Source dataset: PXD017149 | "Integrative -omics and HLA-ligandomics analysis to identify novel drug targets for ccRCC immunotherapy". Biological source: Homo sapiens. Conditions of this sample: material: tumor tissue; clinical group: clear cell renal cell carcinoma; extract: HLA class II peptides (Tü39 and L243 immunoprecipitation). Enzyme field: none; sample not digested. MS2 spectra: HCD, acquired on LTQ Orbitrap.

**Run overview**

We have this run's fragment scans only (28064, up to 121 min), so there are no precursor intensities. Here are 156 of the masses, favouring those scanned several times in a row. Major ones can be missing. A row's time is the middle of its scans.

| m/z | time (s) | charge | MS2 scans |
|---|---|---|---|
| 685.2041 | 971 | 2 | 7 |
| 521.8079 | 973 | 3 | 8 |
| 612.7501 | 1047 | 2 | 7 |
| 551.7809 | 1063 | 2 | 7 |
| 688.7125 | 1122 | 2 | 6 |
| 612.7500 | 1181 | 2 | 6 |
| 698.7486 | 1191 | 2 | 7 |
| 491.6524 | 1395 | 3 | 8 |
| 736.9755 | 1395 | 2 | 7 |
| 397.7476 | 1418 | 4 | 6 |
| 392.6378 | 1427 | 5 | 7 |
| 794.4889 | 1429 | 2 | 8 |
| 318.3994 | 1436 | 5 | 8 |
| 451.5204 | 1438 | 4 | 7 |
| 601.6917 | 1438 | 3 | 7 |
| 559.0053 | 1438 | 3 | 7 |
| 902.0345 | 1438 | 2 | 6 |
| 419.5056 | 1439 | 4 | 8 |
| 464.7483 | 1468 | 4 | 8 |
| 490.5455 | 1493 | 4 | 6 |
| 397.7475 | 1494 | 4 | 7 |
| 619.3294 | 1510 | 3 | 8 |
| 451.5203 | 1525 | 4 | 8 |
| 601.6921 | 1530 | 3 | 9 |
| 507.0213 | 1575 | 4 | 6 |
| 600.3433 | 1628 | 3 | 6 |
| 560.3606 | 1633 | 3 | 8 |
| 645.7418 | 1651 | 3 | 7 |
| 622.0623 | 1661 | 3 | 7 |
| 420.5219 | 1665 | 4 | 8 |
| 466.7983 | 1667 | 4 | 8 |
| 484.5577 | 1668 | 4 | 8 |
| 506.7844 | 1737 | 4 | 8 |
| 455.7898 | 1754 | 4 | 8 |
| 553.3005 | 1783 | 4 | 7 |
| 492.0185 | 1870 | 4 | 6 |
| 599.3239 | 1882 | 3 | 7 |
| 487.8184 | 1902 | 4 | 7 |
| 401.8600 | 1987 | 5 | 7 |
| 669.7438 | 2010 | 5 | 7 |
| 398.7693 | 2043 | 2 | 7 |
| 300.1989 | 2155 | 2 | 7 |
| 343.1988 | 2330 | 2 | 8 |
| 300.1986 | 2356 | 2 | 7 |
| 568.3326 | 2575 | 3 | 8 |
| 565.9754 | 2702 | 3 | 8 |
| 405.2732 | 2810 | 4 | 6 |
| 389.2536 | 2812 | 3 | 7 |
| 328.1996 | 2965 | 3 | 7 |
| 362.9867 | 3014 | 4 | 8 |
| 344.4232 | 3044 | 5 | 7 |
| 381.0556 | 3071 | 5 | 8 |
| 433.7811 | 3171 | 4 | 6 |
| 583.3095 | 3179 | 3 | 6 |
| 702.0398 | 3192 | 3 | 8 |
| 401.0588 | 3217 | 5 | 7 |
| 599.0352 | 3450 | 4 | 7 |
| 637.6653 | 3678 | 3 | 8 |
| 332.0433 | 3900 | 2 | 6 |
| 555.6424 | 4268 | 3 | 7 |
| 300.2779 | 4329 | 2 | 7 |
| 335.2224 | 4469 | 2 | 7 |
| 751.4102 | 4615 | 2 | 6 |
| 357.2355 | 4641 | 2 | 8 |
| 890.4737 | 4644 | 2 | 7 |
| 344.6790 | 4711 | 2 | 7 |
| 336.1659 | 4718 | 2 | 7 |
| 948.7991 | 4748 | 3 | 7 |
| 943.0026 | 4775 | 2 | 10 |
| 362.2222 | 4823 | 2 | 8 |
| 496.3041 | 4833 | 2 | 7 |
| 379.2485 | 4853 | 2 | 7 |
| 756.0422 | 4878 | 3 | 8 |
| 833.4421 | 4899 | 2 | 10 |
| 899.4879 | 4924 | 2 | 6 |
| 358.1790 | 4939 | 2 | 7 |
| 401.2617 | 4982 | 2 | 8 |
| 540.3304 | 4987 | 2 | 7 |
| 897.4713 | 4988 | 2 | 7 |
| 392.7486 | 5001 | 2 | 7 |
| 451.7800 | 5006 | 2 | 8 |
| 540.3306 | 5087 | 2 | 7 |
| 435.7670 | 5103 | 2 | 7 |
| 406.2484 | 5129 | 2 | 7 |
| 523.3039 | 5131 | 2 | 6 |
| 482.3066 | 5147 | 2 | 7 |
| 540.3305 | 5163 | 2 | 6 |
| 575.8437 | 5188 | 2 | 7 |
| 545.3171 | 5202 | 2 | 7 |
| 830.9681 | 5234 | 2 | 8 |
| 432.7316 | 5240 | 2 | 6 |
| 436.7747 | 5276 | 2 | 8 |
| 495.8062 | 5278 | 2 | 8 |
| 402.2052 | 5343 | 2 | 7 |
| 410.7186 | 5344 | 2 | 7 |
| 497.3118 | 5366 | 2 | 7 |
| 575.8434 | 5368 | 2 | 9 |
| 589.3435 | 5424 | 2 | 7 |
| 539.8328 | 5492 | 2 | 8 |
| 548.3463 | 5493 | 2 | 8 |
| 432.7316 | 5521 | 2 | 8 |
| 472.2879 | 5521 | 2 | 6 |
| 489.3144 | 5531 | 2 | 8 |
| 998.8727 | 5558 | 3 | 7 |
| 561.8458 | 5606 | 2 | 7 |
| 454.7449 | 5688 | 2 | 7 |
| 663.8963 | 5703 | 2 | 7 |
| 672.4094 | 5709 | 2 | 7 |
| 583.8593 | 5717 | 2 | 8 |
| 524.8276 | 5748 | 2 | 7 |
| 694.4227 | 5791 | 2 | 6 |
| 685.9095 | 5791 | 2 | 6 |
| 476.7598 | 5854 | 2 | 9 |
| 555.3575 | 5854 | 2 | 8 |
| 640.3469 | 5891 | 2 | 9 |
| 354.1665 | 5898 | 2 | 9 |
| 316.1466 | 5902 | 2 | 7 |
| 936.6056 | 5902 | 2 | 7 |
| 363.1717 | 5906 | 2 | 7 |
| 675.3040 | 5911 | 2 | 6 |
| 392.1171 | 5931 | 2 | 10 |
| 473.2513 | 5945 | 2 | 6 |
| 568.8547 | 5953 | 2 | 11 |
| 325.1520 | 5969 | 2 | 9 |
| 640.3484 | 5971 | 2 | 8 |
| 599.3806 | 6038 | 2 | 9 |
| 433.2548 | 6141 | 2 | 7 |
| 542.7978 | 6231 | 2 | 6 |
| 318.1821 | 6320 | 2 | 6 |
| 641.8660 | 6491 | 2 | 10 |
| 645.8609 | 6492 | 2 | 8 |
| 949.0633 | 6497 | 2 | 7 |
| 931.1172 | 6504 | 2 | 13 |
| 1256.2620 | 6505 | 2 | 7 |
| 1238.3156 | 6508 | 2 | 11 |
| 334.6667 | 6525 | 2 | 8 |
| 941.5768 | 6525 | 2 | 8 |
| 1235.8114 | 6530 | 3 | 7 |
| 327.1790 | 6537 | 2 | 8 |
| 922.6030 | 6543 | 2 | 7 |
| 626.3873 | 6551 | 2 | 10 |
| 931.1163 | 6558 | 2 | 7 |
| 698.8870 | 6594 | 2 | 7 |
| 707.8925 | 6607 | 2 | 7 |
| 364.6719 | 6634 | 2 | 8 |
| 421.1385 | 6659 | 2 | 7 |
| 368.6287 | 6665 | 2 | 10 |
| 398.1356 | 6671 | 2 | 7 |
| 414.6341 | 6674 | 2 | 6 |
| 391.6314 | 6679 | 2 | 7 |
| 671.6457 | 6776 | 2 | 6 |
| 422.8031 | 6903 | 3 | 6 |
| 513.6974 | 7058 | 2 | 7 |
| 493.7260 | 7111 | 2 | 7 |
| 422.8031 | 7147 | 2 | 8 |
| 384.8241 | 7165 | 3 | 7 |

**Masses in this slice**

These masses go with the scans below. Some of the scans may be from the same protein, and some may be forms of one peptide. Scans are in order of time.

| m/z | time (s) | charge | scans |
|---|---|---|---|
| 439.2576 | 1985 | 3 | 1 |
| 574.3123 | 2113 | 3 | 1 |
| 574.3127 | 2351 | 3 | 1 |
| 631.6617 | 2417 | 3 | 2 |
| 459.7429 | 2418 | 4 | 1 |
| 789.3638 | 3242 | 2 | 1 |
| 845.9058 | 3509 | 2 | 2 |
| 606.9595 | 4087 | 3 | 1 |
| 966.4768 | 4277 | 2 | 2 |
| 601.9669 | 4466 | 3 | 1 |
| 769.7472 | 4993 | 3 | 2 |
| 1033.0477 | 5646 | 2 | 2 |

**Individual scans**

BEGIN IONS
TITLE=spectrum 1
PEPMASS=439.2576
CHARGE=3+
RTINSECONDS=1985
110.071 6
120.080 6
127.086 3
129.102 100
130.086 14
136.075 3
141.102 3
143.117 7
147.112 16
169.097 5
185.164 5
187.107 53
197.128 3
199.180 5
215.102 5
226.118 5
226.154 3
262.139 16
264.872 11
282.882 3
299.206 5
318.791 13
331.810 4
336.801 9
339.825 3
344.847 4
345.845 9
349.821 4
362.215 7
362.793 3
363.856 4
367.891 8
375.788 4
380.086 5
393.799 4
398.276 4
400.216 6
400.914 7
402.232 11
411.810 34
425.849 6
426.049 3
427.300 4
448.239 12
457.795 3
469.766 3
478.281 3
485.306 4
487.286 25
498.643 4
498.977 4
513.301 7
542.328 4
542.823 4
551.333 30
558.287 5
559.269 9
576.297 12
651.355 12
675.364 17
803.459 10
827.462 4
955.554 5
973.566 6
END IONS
Plausible peptides:
#1 DVKGIKVQSVDK | firm, 99%
Protein: Laminin subunit alpha-4 (LAMA4, Q16363)
Fragment assignments:
m/z 129.102: y1-H2O
m/z 130.086: y1-NH3
m/z 147.112: y1
m/z 187.107: a2
m/z 215.102: b2
m/z 262.139: y2
m/z 299.206: int. KGI
m/z 367.891: y10^3+
m/z 398.276: int. VKGI
m/z 400.216: b4
m/z 400.914: y11^3+
m/z 402.232: y7^2+
m/z 427.300: int. KGIK
m/z 448.239: y4
m/z 469.766: b9-NH3^2+
m/z 478.281: b9^2+
m/z 485.306: a5
m/z 487.286: y9^2+
m/z 513.301: b5
m/z 542.328: y10-H2O^2+
m/z 542.823: y10-NH3^2+
m/z 551.333: y10^2+
m/z 558.287: y5-H2O
m/z 559.269: y5-NH3
m/z 576.297: y5
m/z 675.364: y6
m/z 803.459: y7
m/z 955.554: b9
m/z 973.566: y9

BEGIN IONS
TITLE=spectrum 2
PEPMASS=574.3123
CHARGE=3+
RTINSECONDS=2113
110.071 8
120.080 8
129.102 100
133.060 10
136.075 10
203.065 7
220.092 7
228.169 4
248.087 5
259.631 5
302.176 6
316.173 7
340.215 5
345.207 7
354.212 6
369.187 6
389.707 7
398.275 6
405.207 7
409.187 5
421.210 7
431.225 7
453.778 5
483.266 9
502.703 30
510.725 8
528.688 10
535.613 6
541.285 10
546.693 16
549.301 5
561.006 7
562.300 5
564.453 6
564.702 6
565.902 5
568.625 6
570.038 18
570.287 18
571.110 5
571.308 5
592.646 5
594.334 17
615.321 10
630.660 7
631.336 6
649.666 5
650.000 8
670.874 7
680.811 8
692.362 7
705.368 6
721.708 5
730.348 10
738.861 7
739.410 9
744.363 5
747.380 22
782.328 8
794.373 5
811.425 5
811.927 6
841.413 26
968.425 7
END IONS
Plausible peptides:
#1 VKGIKVQSVDKQYND | good, 90%
Protein: Laminin subunit alpha-4 (LAMA4, Q16363)
Fragment assignments:
m/z 136.075: imm. Y
m/z 228.169: b2
m/z 248.087: y2
m/z 398.275: b4
m/z 541.285: y14^3+
m/z 738.861: y13-NH3^2+
m/z 747.380: y13^2+
m/z 782.328: y6
m/z 811.425: y14^2+
m/z 811.927: y14^2+ isotope
m/z 968.425: y8

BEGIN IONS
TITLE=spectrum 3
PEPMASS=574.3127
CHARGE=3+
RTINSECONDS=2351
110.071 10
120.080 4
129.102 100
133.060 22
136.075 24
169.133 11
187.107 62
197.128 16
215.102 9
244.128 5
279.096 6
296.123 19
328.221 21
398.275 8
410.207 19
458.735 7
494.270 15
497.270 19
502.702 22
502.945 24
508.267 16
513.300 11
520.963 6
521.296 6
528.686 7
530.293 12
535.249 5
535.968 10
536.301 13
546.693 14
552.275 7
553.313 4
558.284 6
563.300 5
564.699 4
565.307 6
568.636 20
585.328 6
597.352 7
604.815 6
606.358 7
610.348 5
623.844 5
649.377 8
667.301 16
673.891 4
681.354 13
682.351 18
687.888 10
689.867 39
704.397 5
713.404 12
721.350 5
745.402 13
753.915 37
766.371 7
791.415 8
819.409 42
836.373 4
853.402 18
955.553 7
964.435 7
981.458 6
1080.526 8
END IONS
Against scan 1, this peptide measures about 405.17 Da heavier. Shared peaks include that scan's b2, b5 and b9. Shifted by that mass: scan 1's y1 to 552.275 (y4 here), y2 to 667.301 (y5 here), y4 to 853.402 (y7 here), y5 to 981.458 (y8 here), y6 to 1080.526 (y9 here).
Plausible peptides:
#1 DVKGIKVQSVDKQYN | firm, 99%
Protein: Laminin subunit alpha-4 (LAMA4, Q16363)
Fragment assignments:
m/z 133.060: y1
m/z 136.075: imm. Y
m/z 187.107: a2
m/z 215.102: b2
m/z 244.128: int. DK
m/z 279.096: y2-NH3
m/z 296.123: y2
m/z 398.275: int. VKGI
m/z 502.945: y13^3+
m/z 513.300: b5
m/z 535.249: y4-NH3
m/z 535.968: y14^3+
m/z 536.301: y14^3+ isotope
m/z 552.275: y4
m/z 568.636: p-NH3^3+
m/z 585.328: b11^2+
m/z 604.815: y10^2+
m/z 649.377: b12^2+
m/z 667.301: y5
m/z 681.354: y12-NH3^2+
m/z 689.867: y12^2+
m/z 704.397: b13-H2O^2+
m/z 713.404: b13^2+
m/z 745.402: y13-NH3^2+
m/z 753.915: y13^2+
m/z 766.371: y6
m/z 836.373: y7-NH3
m/z 853.402: y7
m/z 955.553: b9
m/z 964.435: y8-NH3
m/z 981.458: y8
m/z 1080.526: y9

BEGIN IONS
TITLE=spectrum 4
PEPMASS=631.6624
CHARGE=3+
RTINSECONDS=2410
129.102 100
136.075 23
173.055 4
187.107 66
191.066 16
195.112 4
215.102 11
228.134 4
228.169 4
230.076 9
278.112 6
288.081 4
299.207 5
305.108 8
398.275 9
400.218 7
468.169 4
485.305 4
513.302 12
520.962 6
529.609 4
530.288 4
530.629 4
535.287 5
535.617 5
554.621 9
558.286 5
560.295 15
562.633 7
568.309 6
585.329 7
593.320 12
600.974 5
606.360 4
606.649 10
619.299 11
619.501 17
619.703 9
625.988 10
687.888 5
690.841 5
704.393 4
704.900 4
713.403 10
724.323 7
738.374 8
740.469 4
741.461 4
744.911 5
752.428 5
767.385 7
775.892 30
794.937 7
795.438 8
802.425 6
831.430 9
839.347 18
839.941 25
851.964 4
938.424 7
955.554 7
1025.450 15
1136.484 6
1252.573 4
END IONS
Compared with scan 3, this peptide measures about 172.05 Da heavier. The peaks in common include scan 3's b2, b5, b9, b11^2+ and b13^2+. Moved by the same mass: scan 3's y1 to 305.108 (y3 here), y2 to 468.169 (y4 here), y4 to 724.323 (y6 here), y5 to 839.347 (y7 here), y6 to 938.424 (y8 here).
Plausible peptides:
#1 DVKGIKVQSVDKQYNDG | firm, 99%
Protein: Laminin subunit alpha-4 (LAMA4, Q16363)
Fragment assignments:
m/z 136.075: imm. Y
m/z 173.055: y2-H2O
m/z 187.107: a2
m/z 191.066: y2
m/z 215.102: b2
m/z 228.134: int. VQ
m/z 228.169: int. VK
m/z 230.076: int. ND
m/z 278.112: int. YN
m/z 288.081: y3-NH3
m/z 299.207: int. KGI
m/z 305.108: y3
m/z 398.275: int. VKGI
m/z 400.218: b4
m/z 468.169: y4
m/z 485.305: a5
m/z 513.302: b5
m/z 560.295: y15^3+
m/z 585.329: b11^2+
m/z 593.320: y16^3+
m/z 625.988: p-NH3^3+
m/z 690.841: y12^2+
m/z 704.393: b13-H2O^2+
m/z 704.900: b13-NH3^2+
m/z 713.403: b13^2+
m/z 724.323: y6
m/z 738.374: y13-H2O^2+
m/z 740.469: b7
m/z 767.385: y14-NH3^2+
m/z 775.892: y14^2+
m/z 794.937: b14^2+
m/z 795.438: b14^2+ isotope
m/z 831.430: y15-NH3^2+
m/z 839.347: y7
m/z 839.941: y15^2+
m/z 851.964: b15^2+
m/z 938.424: y8
m/z 955.554: b9
m/z 1025.450: y9
m/z 1136.484: y10-NH3
m/z 1252.573: y11

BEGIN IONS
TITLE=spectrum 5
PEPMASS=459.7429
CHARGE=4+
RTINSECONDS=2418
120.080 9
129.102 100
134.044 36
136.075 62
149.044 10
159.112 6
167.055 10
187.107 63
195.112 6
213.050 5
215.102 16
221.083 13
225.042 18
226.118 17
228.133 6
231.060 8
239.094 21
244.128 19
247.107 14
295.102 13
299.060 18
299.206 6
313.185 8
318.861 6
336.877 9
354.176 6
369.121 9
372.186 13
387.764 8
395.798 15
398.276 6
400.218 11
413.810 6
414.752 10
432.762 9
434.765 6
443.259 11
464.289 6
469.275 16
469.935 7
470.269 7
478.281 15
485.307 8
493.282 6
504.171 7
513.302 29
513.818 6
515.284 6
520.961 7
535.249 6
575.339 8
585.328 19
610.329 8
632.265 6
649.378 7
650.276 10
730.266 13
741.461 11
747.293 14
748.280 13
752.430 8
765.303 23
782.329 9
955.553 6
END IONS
Against scan 4, this peptide measures about 57.02 Da lighter. The peaks in common include scan 4's b2, b4, b5, b9 and b11^2+. Moved by the same mass: scan 4's y2 to 134.044 (y1 here), y7 to 782.329 (y6 here).
Plausible peptides:
#1 DVKGIKVQSVDKQYND | firm, 99%
Protein: Laminin subunit alpha-4 (LAMA4, Q16363)
Fragment assignments:
m/z 134.044: y1
m/z 136.075: imm. Y
m/z 187.107: a2
m/z 215.102: b2
m/z 231.060: y2-NH3
m/z 299.206: int. KGI
m/z 372.186: int. DKQ
m/z 398.276: int. VKGI
m/z 400.218: b4
m/z 434.765: b8^2+
m/z 443.259: int. KVQS
m/z 469.275: b9-H2O^2+
m/z 478.281: b9^2+
m/z 485.307: a5
m/z 513.302: b5
m/z 535.249: int. DKQY
m/z 585.328: b11^2+
m/z 649.378: b12^2+
m/z 650.276: y5-NH3
m/z 765.303: y6-NH3
m/z 782.329: y6
m/z 955.553: b9

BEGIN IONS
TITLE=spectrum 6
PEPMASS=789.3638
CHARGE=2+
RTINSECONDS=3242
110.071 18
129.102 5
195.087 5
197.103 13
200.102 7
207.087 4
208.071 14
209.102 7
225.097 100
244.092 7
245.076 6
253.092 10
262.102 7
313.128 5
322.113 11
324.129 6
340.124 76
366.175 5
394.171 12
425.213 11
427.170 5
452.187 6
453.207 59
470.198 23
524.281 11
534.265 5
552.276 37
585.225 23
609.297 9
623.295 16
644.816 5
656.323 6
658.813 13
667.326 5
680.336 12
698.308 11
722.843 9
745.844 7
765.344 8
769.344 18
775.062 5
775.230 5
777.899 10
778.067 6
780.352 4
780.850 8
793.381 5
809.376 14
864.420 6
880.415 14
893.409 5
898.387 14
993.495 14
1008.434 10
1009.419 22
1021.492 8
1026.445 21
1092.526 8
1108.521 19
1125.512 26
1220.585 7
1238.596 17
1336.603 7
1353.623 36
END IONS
Plausible peptides:
#1 SHDLVQEAIDHAQD | firm, 99%
Protein: Laminin subunit alpha-4 (LAMA4, Q16363)
Fragment assignments:
m/z 110.071: imm. H
m/z 197.103: a2
m/z 200.102: int. AQ
m/z 207.087: b2-H2O
m/z 209.102: int. HA
m/z 225.097: b2
m/z 244.092: y2-H2O
m/z 245.076: y2-NH3
m/z 253.092: int. HD
m/z 262.102: y2
m/z 322.113: b3-H2O
m/z 324.129: int. DHA
m/z 340.124: b3
m/z 366.175: int. HDL
m/z 425.213: a4
m/z 452.187: y4-H2O
m/z 453.207: b4
m/z 470.198: y4
m/z 524.281: a5
m/z 534.265: b5-H2O
m/z 552.276: b5
m/z 585.225: y5
m/z 623.295: b11^2+
m/z 658.813: b12^2+
m/z 680.336: b6
m/z 698.308: y6
m/z 722.843: b13^2+
m/z 745.844: y13^2+
m/z 769.344: y7
m/z 780.352: p-H2O^2+
m/z 780.850: p-NH3^2+
m/z 809.376: b7
m/z 880.415: b8
m/z 898.387: y8
m/z 993.495: b9
m/z 1008.434: y9-H2O
m/z 1009.419: y9-NH3
m/z 1026.445: y9
m/z 1108.521: b10
m/z 1125.512: y10
m/z 1220.585: y11-H2O
m/z 1238.596: y11
m/z 1336.603: y12-NH3
m/z 1353.623: y12

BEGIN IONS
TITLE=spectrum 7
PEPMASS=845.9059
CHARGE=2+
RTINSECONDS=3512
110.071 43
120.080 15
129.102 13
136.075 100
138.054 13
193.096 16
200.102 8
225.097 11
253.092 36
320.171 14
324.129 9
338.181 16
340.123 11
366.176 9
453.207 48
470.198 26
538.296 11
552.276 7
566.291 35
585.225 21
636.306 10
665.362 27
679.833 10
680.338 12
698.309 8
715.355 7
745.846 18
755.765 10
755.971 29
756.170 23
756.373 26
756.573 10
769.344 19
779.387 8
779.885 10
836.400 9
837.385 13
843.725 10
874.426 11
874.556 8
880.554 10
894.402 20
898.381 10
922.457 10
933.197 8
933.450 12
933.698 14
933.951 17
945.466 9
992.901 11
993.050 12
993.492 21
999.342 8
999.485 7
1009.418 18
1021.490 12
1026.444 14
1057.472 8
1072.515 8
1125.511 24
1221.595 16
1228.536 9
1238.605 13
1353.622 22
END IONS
Against scan 6, this peptide measures about 113.08 Da heavier. Recurring here: that scan's y6, y7, y8, y9, y10, y11, y12 and y13^2+. Moved by the same mass: scan 6's b2 to 338.181 (b3 here), b3 to 453.207 (b4 here), b4 to 566.291 (b5 here), b5 to 665.362 (b6 here), b7 to 922.457 (b8 here).
Plausible peptides:
#1 LSHDLVQEAIDHAQD | firm, 99%
Protein: Laminin subunit alpha-4 (LAMA4, Q16363)
Fragment assignments:
m/z 110.071: imm. H
m/z 200.102: int. AQ
m/z 225.097: int. SH
m/z 253.092: int. HD
m/z 320.171: b3-H2O
m/z 324.129: int. DHA
m/z 338.181: b3
m/z 340.123: int. SHD
m/z 366.176: int. HDL
m/z 453.207: b4
m/z 470.198: y4
m/z 538.296: a5
m/z 566.291: b5
m/z 585.225: y5
m/z 665.362: b6
m/z 679.833: b12^2+
m/z 680.338: b12^2+ isotope
m/z 698.309: y6
m/z 715.355: b13^2+
m/z 745.846: y13^2+
m/z 769.344: y7
m/z 779.387: b14^2+
m/z 779.885: b14^2+ isotope
m/z 837.385: p-NH3^2+
m/z 898.381: y8
m/z 922.457: b8
m/z 993.492: b9
m/z 1009.418: y9-NH3
m/z 1026.444: y9
m/z 1125.511: y10
m/z 1221.595: b11
m/z 1238.605: y11
m/z 1353.622: y12

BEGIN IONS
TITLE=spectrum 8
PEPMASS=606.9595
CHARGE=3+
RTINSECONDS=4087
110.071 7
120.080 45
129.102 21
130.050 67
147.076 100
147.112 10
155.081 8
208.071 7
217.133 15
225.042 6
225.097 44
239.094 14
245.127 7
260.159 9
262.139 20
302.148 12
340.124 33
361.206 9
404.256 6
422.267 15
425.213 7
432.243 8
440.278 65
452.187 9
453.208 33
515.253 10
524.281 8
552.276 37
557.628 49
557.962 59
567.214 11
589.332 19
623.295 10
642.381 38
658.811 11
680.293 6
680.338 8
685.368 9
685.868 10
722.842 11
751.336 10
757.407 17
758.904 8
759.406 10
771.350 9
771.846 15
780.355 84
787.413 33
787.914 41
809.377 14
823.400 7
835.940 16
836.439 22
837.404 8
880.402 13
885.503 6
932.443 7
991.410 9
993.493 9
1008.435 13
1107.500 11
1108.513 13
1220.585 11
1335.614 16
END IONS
Against scan 6, the neutral mass is about 241.14 Da heavier. Shared peaks include that scan's b5, b6, b7, b9, b10, b11^2+, b12^2+ and b13^2+.
Plausible peptides:
#1 SHDLVQEAIDHAQDLQ | firm, 99%
Protein: Laminin subunit alpha-4 (LAMA4, Q16363)
Fragment assignments:
m/z 110.071: imm. H
m/z 130.050: y1-NH3
m/z 147.076: y1
m/z 225.097: b2
m/z 260.159: y2
m/z 340.124: b3
m/z 425.213: a4
m/z 452.187: int. DHAQ
m/z 453.208: b4
m/z 524.281: a5
m/z 552.276: b5
m/z 623.295: b11^2+
m/z 658.811: b12^2+
m/z 680.338: b6
m/z 722.842: b13^2+
m/z 771.350: b14-H2O^2+
m/z 771.846: b14-NH3^2+
m/z 780.355: b14^2+
m/z 809.377: b7
m/z 993.493: b9
m/z 1108.513: b10
Looks chimeric with: FPGFLENQKDPLAVDK (3+), giving y1 147.112, b2 245.127, y2 262.139, b3 302.148, y3 361.206, y4 432.243, y6 642.381, y7 757.407, y8 885.503

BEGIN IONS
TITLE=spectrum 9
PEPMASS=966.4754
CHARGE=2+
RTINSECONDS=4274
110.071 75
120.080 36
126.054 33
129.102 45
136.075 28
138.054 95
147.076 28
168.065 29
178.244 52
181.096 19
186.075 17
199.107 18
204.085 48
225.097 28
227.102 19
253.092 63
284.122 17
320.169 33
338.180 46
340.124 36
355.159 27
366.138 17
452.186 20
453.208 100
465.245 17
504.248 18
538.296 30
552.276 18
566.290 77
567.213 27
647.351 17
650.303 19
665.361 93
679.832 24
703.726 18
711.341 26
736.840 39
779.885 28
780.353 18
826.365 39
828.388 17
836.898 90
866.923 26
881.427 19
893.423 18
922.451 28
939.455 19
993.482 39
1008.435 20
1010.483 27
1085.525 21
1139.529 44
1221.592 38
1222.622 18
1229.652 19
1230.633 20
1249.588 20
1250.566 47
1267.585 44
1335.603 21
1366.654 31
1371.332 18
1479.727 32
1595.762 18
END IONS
Compared with scan 8, the neutral mass is about 113.08 Da heavier. Recurring here: that scan's y1. Shifted by that mass: scan 8's b2 to 338.180 (b3 here), b3 to 453.208 (b4 here), b4 to 566.290 (b5 here), b5 to 665.361 (b6 here), b7 to 922.451 (b8 here).
Plausible peptides:
#1 LSHDLVQEAIDHAQDLQ | firm, 99%
Protein: Laminin subunit alpha-4 (LAMA4, Q16363)
Fragment assignments:
m/z 110.071: imm. H
m/z 147.076: y1
m/z 225.097: int. SH
m/z 253.092: int. HD
m/z 320.169: b3-H2O
m/z 338.180: b3
m/z 340.124: int. SHD
m/z 452.186: int. DHAQ
m/z 453.208: b4
m/z 465.245: int. HDLV
m/z 538.296: a5
m/z 566.290: b5
m/z 647.351: b6-H2O
m/z 665.361: b6
m/z 679.832: b12^2+
m/z 711.341: y6
m/z 826.365: y7
m/z 828.388: b15-NH3^2+
m/z 836.898: b15^2+
m/z 922.451: b8
m/z 939.455: y8
m/z 993.482: b9
m/z 1010.483: y9
m/z 1139.529: y10
m/z 1221.592: b11
m/z 1249.588: y11-H2O
m/z 1250.566: y11-NH3
m/z 1267.585: y11
m/z 1366.654: y12
m/z 1479.727: y13

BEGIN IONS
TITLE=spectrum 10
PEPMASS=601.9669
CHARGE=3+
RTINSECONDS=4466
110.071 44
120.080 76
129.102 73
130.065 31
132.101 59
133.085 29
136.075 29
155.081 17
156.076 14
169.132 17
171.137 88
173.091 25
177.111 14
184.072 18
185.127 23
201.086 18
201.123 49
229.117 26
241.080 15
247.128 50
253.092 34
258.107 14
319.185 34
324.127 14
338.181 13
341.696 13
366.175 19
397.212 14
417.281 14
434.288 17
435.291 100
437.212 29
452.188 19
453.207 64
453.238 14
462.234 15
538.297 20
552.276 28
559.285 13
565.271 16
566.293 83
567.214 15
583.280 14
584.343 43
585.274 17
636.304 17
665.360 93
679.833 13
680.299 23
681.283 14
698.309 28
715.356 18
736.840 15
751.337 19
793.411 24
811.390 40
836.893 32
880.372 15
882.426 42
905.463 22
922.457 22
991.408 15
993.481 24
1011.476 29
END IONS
Relative to scan 7, this peptide measures about 113.08 Da heavier. The peaks in common include that scan's b3, b4, b5, b6, b8, b12^2+ and b13^2+. Moved by the same mass: scan 7's y4 to 583.280 (y5 here), y5 to 698.309 (y6 here), y6 to 811.390 (y7 here), y7 to 882.426 (y8 here), y8 to 1011.476 (y9 here).
Plausible peptides:
#1 LSHDLVQEAIDHAQDL | firm, 99%
Protein: Laminin subunit alpha-4 (LAMA4, Q16363)
Fragment assignments:
m/z 110.071: imm. H
m/z 132.101: y1
m/z 173.091: int. EA-CO
m/z 185.127: int. AI
m/z 201.086: int. EA
m/z 201.123: b2
m/z 229.117: y2-H2O
m/z 247.128: y2
m/z 253.092: int. HD
m/z 258.107: int. QE
m/z 324.127: int. DHA
m/z 338.181: b3
m/z 366.175: int. HDL
m/z 397.212: b7^2+
m/z 437.212: int. AIDH
m/z 452.188: int. DHAQ
m/z 453.207: b4
m/z 538.297: a5
m/z 565.271: y5-H2O
m/z 566.293: b5
m/z 583.280: y5
m/z 665.360: b6
m/z 679.833: b12^2+
m/z 680.299: y6-H2O
m/z 681.283: y6-NH3
m/z 698.309: y6
m/z 715.356: b13^2+
m/z 793.411: b7
m/z 811.390: y7
m/z 836.893: b15^2+
m/z 882.426: y8
m/z 922.457: b8
m/z 1011.476: y9

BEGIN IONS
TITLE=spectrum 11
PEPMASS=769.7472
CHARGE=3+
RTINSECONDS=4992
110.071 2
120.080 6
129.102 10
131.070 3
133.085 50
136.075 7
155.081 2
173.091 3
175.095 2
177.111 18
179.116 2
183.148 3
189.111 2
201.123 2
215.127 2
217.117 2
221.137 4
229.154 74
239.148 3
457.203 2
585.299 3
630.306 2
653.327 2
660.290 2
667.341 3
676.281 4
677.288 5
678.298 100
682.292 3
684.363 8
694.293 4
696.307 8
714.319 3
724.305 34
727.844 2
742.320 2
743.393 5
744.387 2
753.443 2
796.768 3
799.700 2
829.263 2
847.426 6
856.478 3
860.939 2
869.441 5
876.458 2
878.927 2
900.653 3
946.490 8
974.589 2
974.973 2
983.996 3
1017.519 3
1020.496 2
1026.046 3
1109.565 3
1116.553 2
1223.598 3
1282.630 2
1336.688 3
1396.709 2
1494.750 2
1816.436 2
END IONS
Plausible peptides:
#1 KNDNLVYVYNLGTKDVEIPL | firm, 99%
Protein: Laminin subunit alpha-4 (LAMA4, Q16363)
Fragment assignments:
m/z 136.075: imm. Y
m/z 229.154: y2
m/z 457.203: int. NDNL
m/z 585.299: b5
m/z 667.341: b6-NH3
m/z 684.363: b6
m/z 847.426: b7
m/z 869.441: b15^2+
m/z 946.490: b8
m/z 974.973: b17-NH3^2+
m/z 1109.565: b9
m/z 1223.598: b10
m/z 1336.688: b11
m/z 1494.750: b13

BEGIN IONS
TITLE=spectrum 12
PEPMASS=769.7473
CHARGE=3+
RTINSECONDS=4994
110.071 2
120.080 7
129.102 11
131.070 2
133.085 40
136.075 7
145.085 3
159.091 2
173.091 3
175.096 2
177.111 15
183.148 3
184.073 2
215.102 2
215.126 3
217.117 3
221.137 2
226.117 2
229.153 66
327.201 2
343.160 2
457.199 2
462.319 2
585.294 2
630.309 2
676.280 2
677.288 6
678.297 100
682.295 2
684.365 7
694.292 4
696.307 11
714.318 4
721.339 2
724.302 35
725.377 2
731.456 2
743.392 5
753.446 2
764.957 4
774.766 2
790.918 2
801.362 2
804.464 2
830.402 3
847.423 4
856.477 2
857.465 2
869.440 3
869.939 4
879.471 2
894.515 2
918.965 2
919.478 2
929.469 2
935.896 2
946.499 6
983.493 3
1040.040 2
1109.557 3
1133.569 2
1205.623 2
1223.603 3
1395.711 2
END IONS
The same precursor as scan 11 and at about the same time. Shared peaks include that scan's b5, b6, b7, b8, b9, b10, b15^2+ and y2.
Plausible peptides:
#1 KNDNLVYVYNLGTKDVEIPL | firm, 99%
Protein: Laminin subunit alpha-4 (LAMA4, Q16363)
Fragment assignments:
m/z 136.075: imm. Y
m/z 226.117: b2-NH3
m/z 229.153: y2
m/z 327.201: int. NLV
m/z 343.160: int. DNL
m/z 457.199: int. NDNL
m/z 585.294: b5
m/z 684.365: b6
m/z 830.402: b7-NH3
m/z 847.423: b7
m/z 869.440: b15^2+
m/z 869.939: b15^2+ isotope
m/z 918.965: b16^2+
m/z 929.469: b8-NH3
m/z 946.499: b8
m/z 983.493: b17^2+
m/z 1040.040: b18^2+
m/z 1109.557: b9
m/z 1223.603: b10

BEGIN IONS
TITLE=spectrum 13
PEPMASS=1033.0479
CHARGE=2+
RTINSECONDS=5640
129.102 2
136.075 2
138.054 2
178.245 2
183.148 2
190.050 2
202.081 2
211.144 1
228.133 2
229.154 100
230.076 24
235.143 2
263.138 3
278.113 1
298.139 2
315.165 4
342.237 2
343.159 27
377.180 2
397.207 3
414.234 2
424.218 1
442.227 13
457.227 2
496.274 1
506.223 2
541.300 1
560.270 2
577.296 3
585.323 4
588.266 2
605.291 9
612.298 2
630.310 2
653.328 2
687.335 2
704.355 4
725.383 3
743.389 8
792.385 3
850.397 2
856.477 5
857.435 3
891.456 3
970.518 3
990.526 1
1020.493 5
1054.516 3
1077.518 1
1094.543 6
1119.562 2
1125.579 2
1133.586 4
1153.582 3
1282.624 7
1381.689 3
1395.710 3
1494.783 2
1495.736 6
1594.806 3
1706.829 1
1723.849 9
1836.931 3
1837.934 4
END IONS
Compared with scan 11, this peptide measures about 242.14 Da lighter. The peaks in common include that scan's y2. Shifted by that mass: scan 11's b5 to 343.159 (b3 here), b6 to 442.227 (b4 here), b7 to 605.291 (b5 here), b8 to 704.355 (b6 here), b11 to 1094.543 (b9 here).
Plausible peptides:
#1 DNLVYVYNLGTKDVEIPL | firm, 99%
Protein: Laminin subunit alpha-4 (LAMA4, Q16363)
Fragment assignments:
m/z 136.075: imm. Y
m/z 202.081: a2
m/z 211.144: y2-H2O
m/z 228.133: int. NL
m/z 229.154: y2
m/z 230.076: b2
m/z 235.143: int. VY-CO
m/z 263.138: int. VY
m/z 278.113: int. YN
m/z 315.165: a3
m/z 342.237: y3
m/z 343.159: b3
m/z 377.180: int. VYN
m/z 414.234: a4
m/z 424.218: b4-H2O
m/z 442.227: b4
m/z 457.227: int. DVEI
m/z 577.296: a5
m/z 588.266: b5-NH3
m/z 605.291: b5
m/z 687.335: b6-NH3
m/z 704.355: b6
m/z 850.397: b7-NH3
m/z 1077.518: b9-NH3
m/z 1094.543: b9
m/z 1495.736: b13
m/z 1594.806: b14
m/z 1706.829: b15-NH3
m/z 1723.849: b15
m/z 1836.931: b16
m/z 1837.934: b16 isotope

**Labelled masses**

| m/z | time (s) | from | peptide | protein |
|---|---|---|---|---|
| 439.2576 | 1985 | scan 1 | DVKGIKVQSVDK | LAMA4 |
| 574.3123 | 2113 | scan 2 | VKGIKVQSVDKQYND | LAMA4 |
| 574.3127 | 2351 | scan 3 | DVKGIKVQSVDKQYN | LAMA4 |
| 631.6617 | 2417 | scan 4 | DVKGIKVQSVDKQYNDG | LAMA4 |
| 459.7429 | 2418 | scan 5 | DVKGIKVQSVDKQYND | LAMA4 |
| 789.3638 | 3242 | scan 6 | SHDLVQEAIDHAQD | LAMA4 |
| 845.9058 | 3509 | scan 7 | LSHDLVQEAIDHAQD | LAMA4 |
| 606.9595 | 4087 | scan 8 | SHDLVQEAIDHAQDLQ | LAMA4 |
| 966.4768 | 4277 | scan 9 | LSHDLVQEAIDHAQDLQ | LAMA4 |
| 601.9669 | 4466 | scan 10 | LSHDLVQEAIDHAQDL | LAMA4 |
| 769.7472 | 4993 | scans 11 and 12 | KNDNLVYVYNLGTKDVEIPL | LAMA4 |
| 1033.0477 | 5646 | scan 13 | DNLVYVYNLGTKDVEIPL | LAMA4 |

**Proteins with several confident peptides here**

- Scans 1, 2, 3, 4, 5, 6, 7, 8, 9, 10, 11, 12 and 13: 12 peptides of Laminin subunit alpha-4 (LAMA4, Q16363). These scans cover residues 582-598, 900-919 and 1294-1310 of its 1823 residues.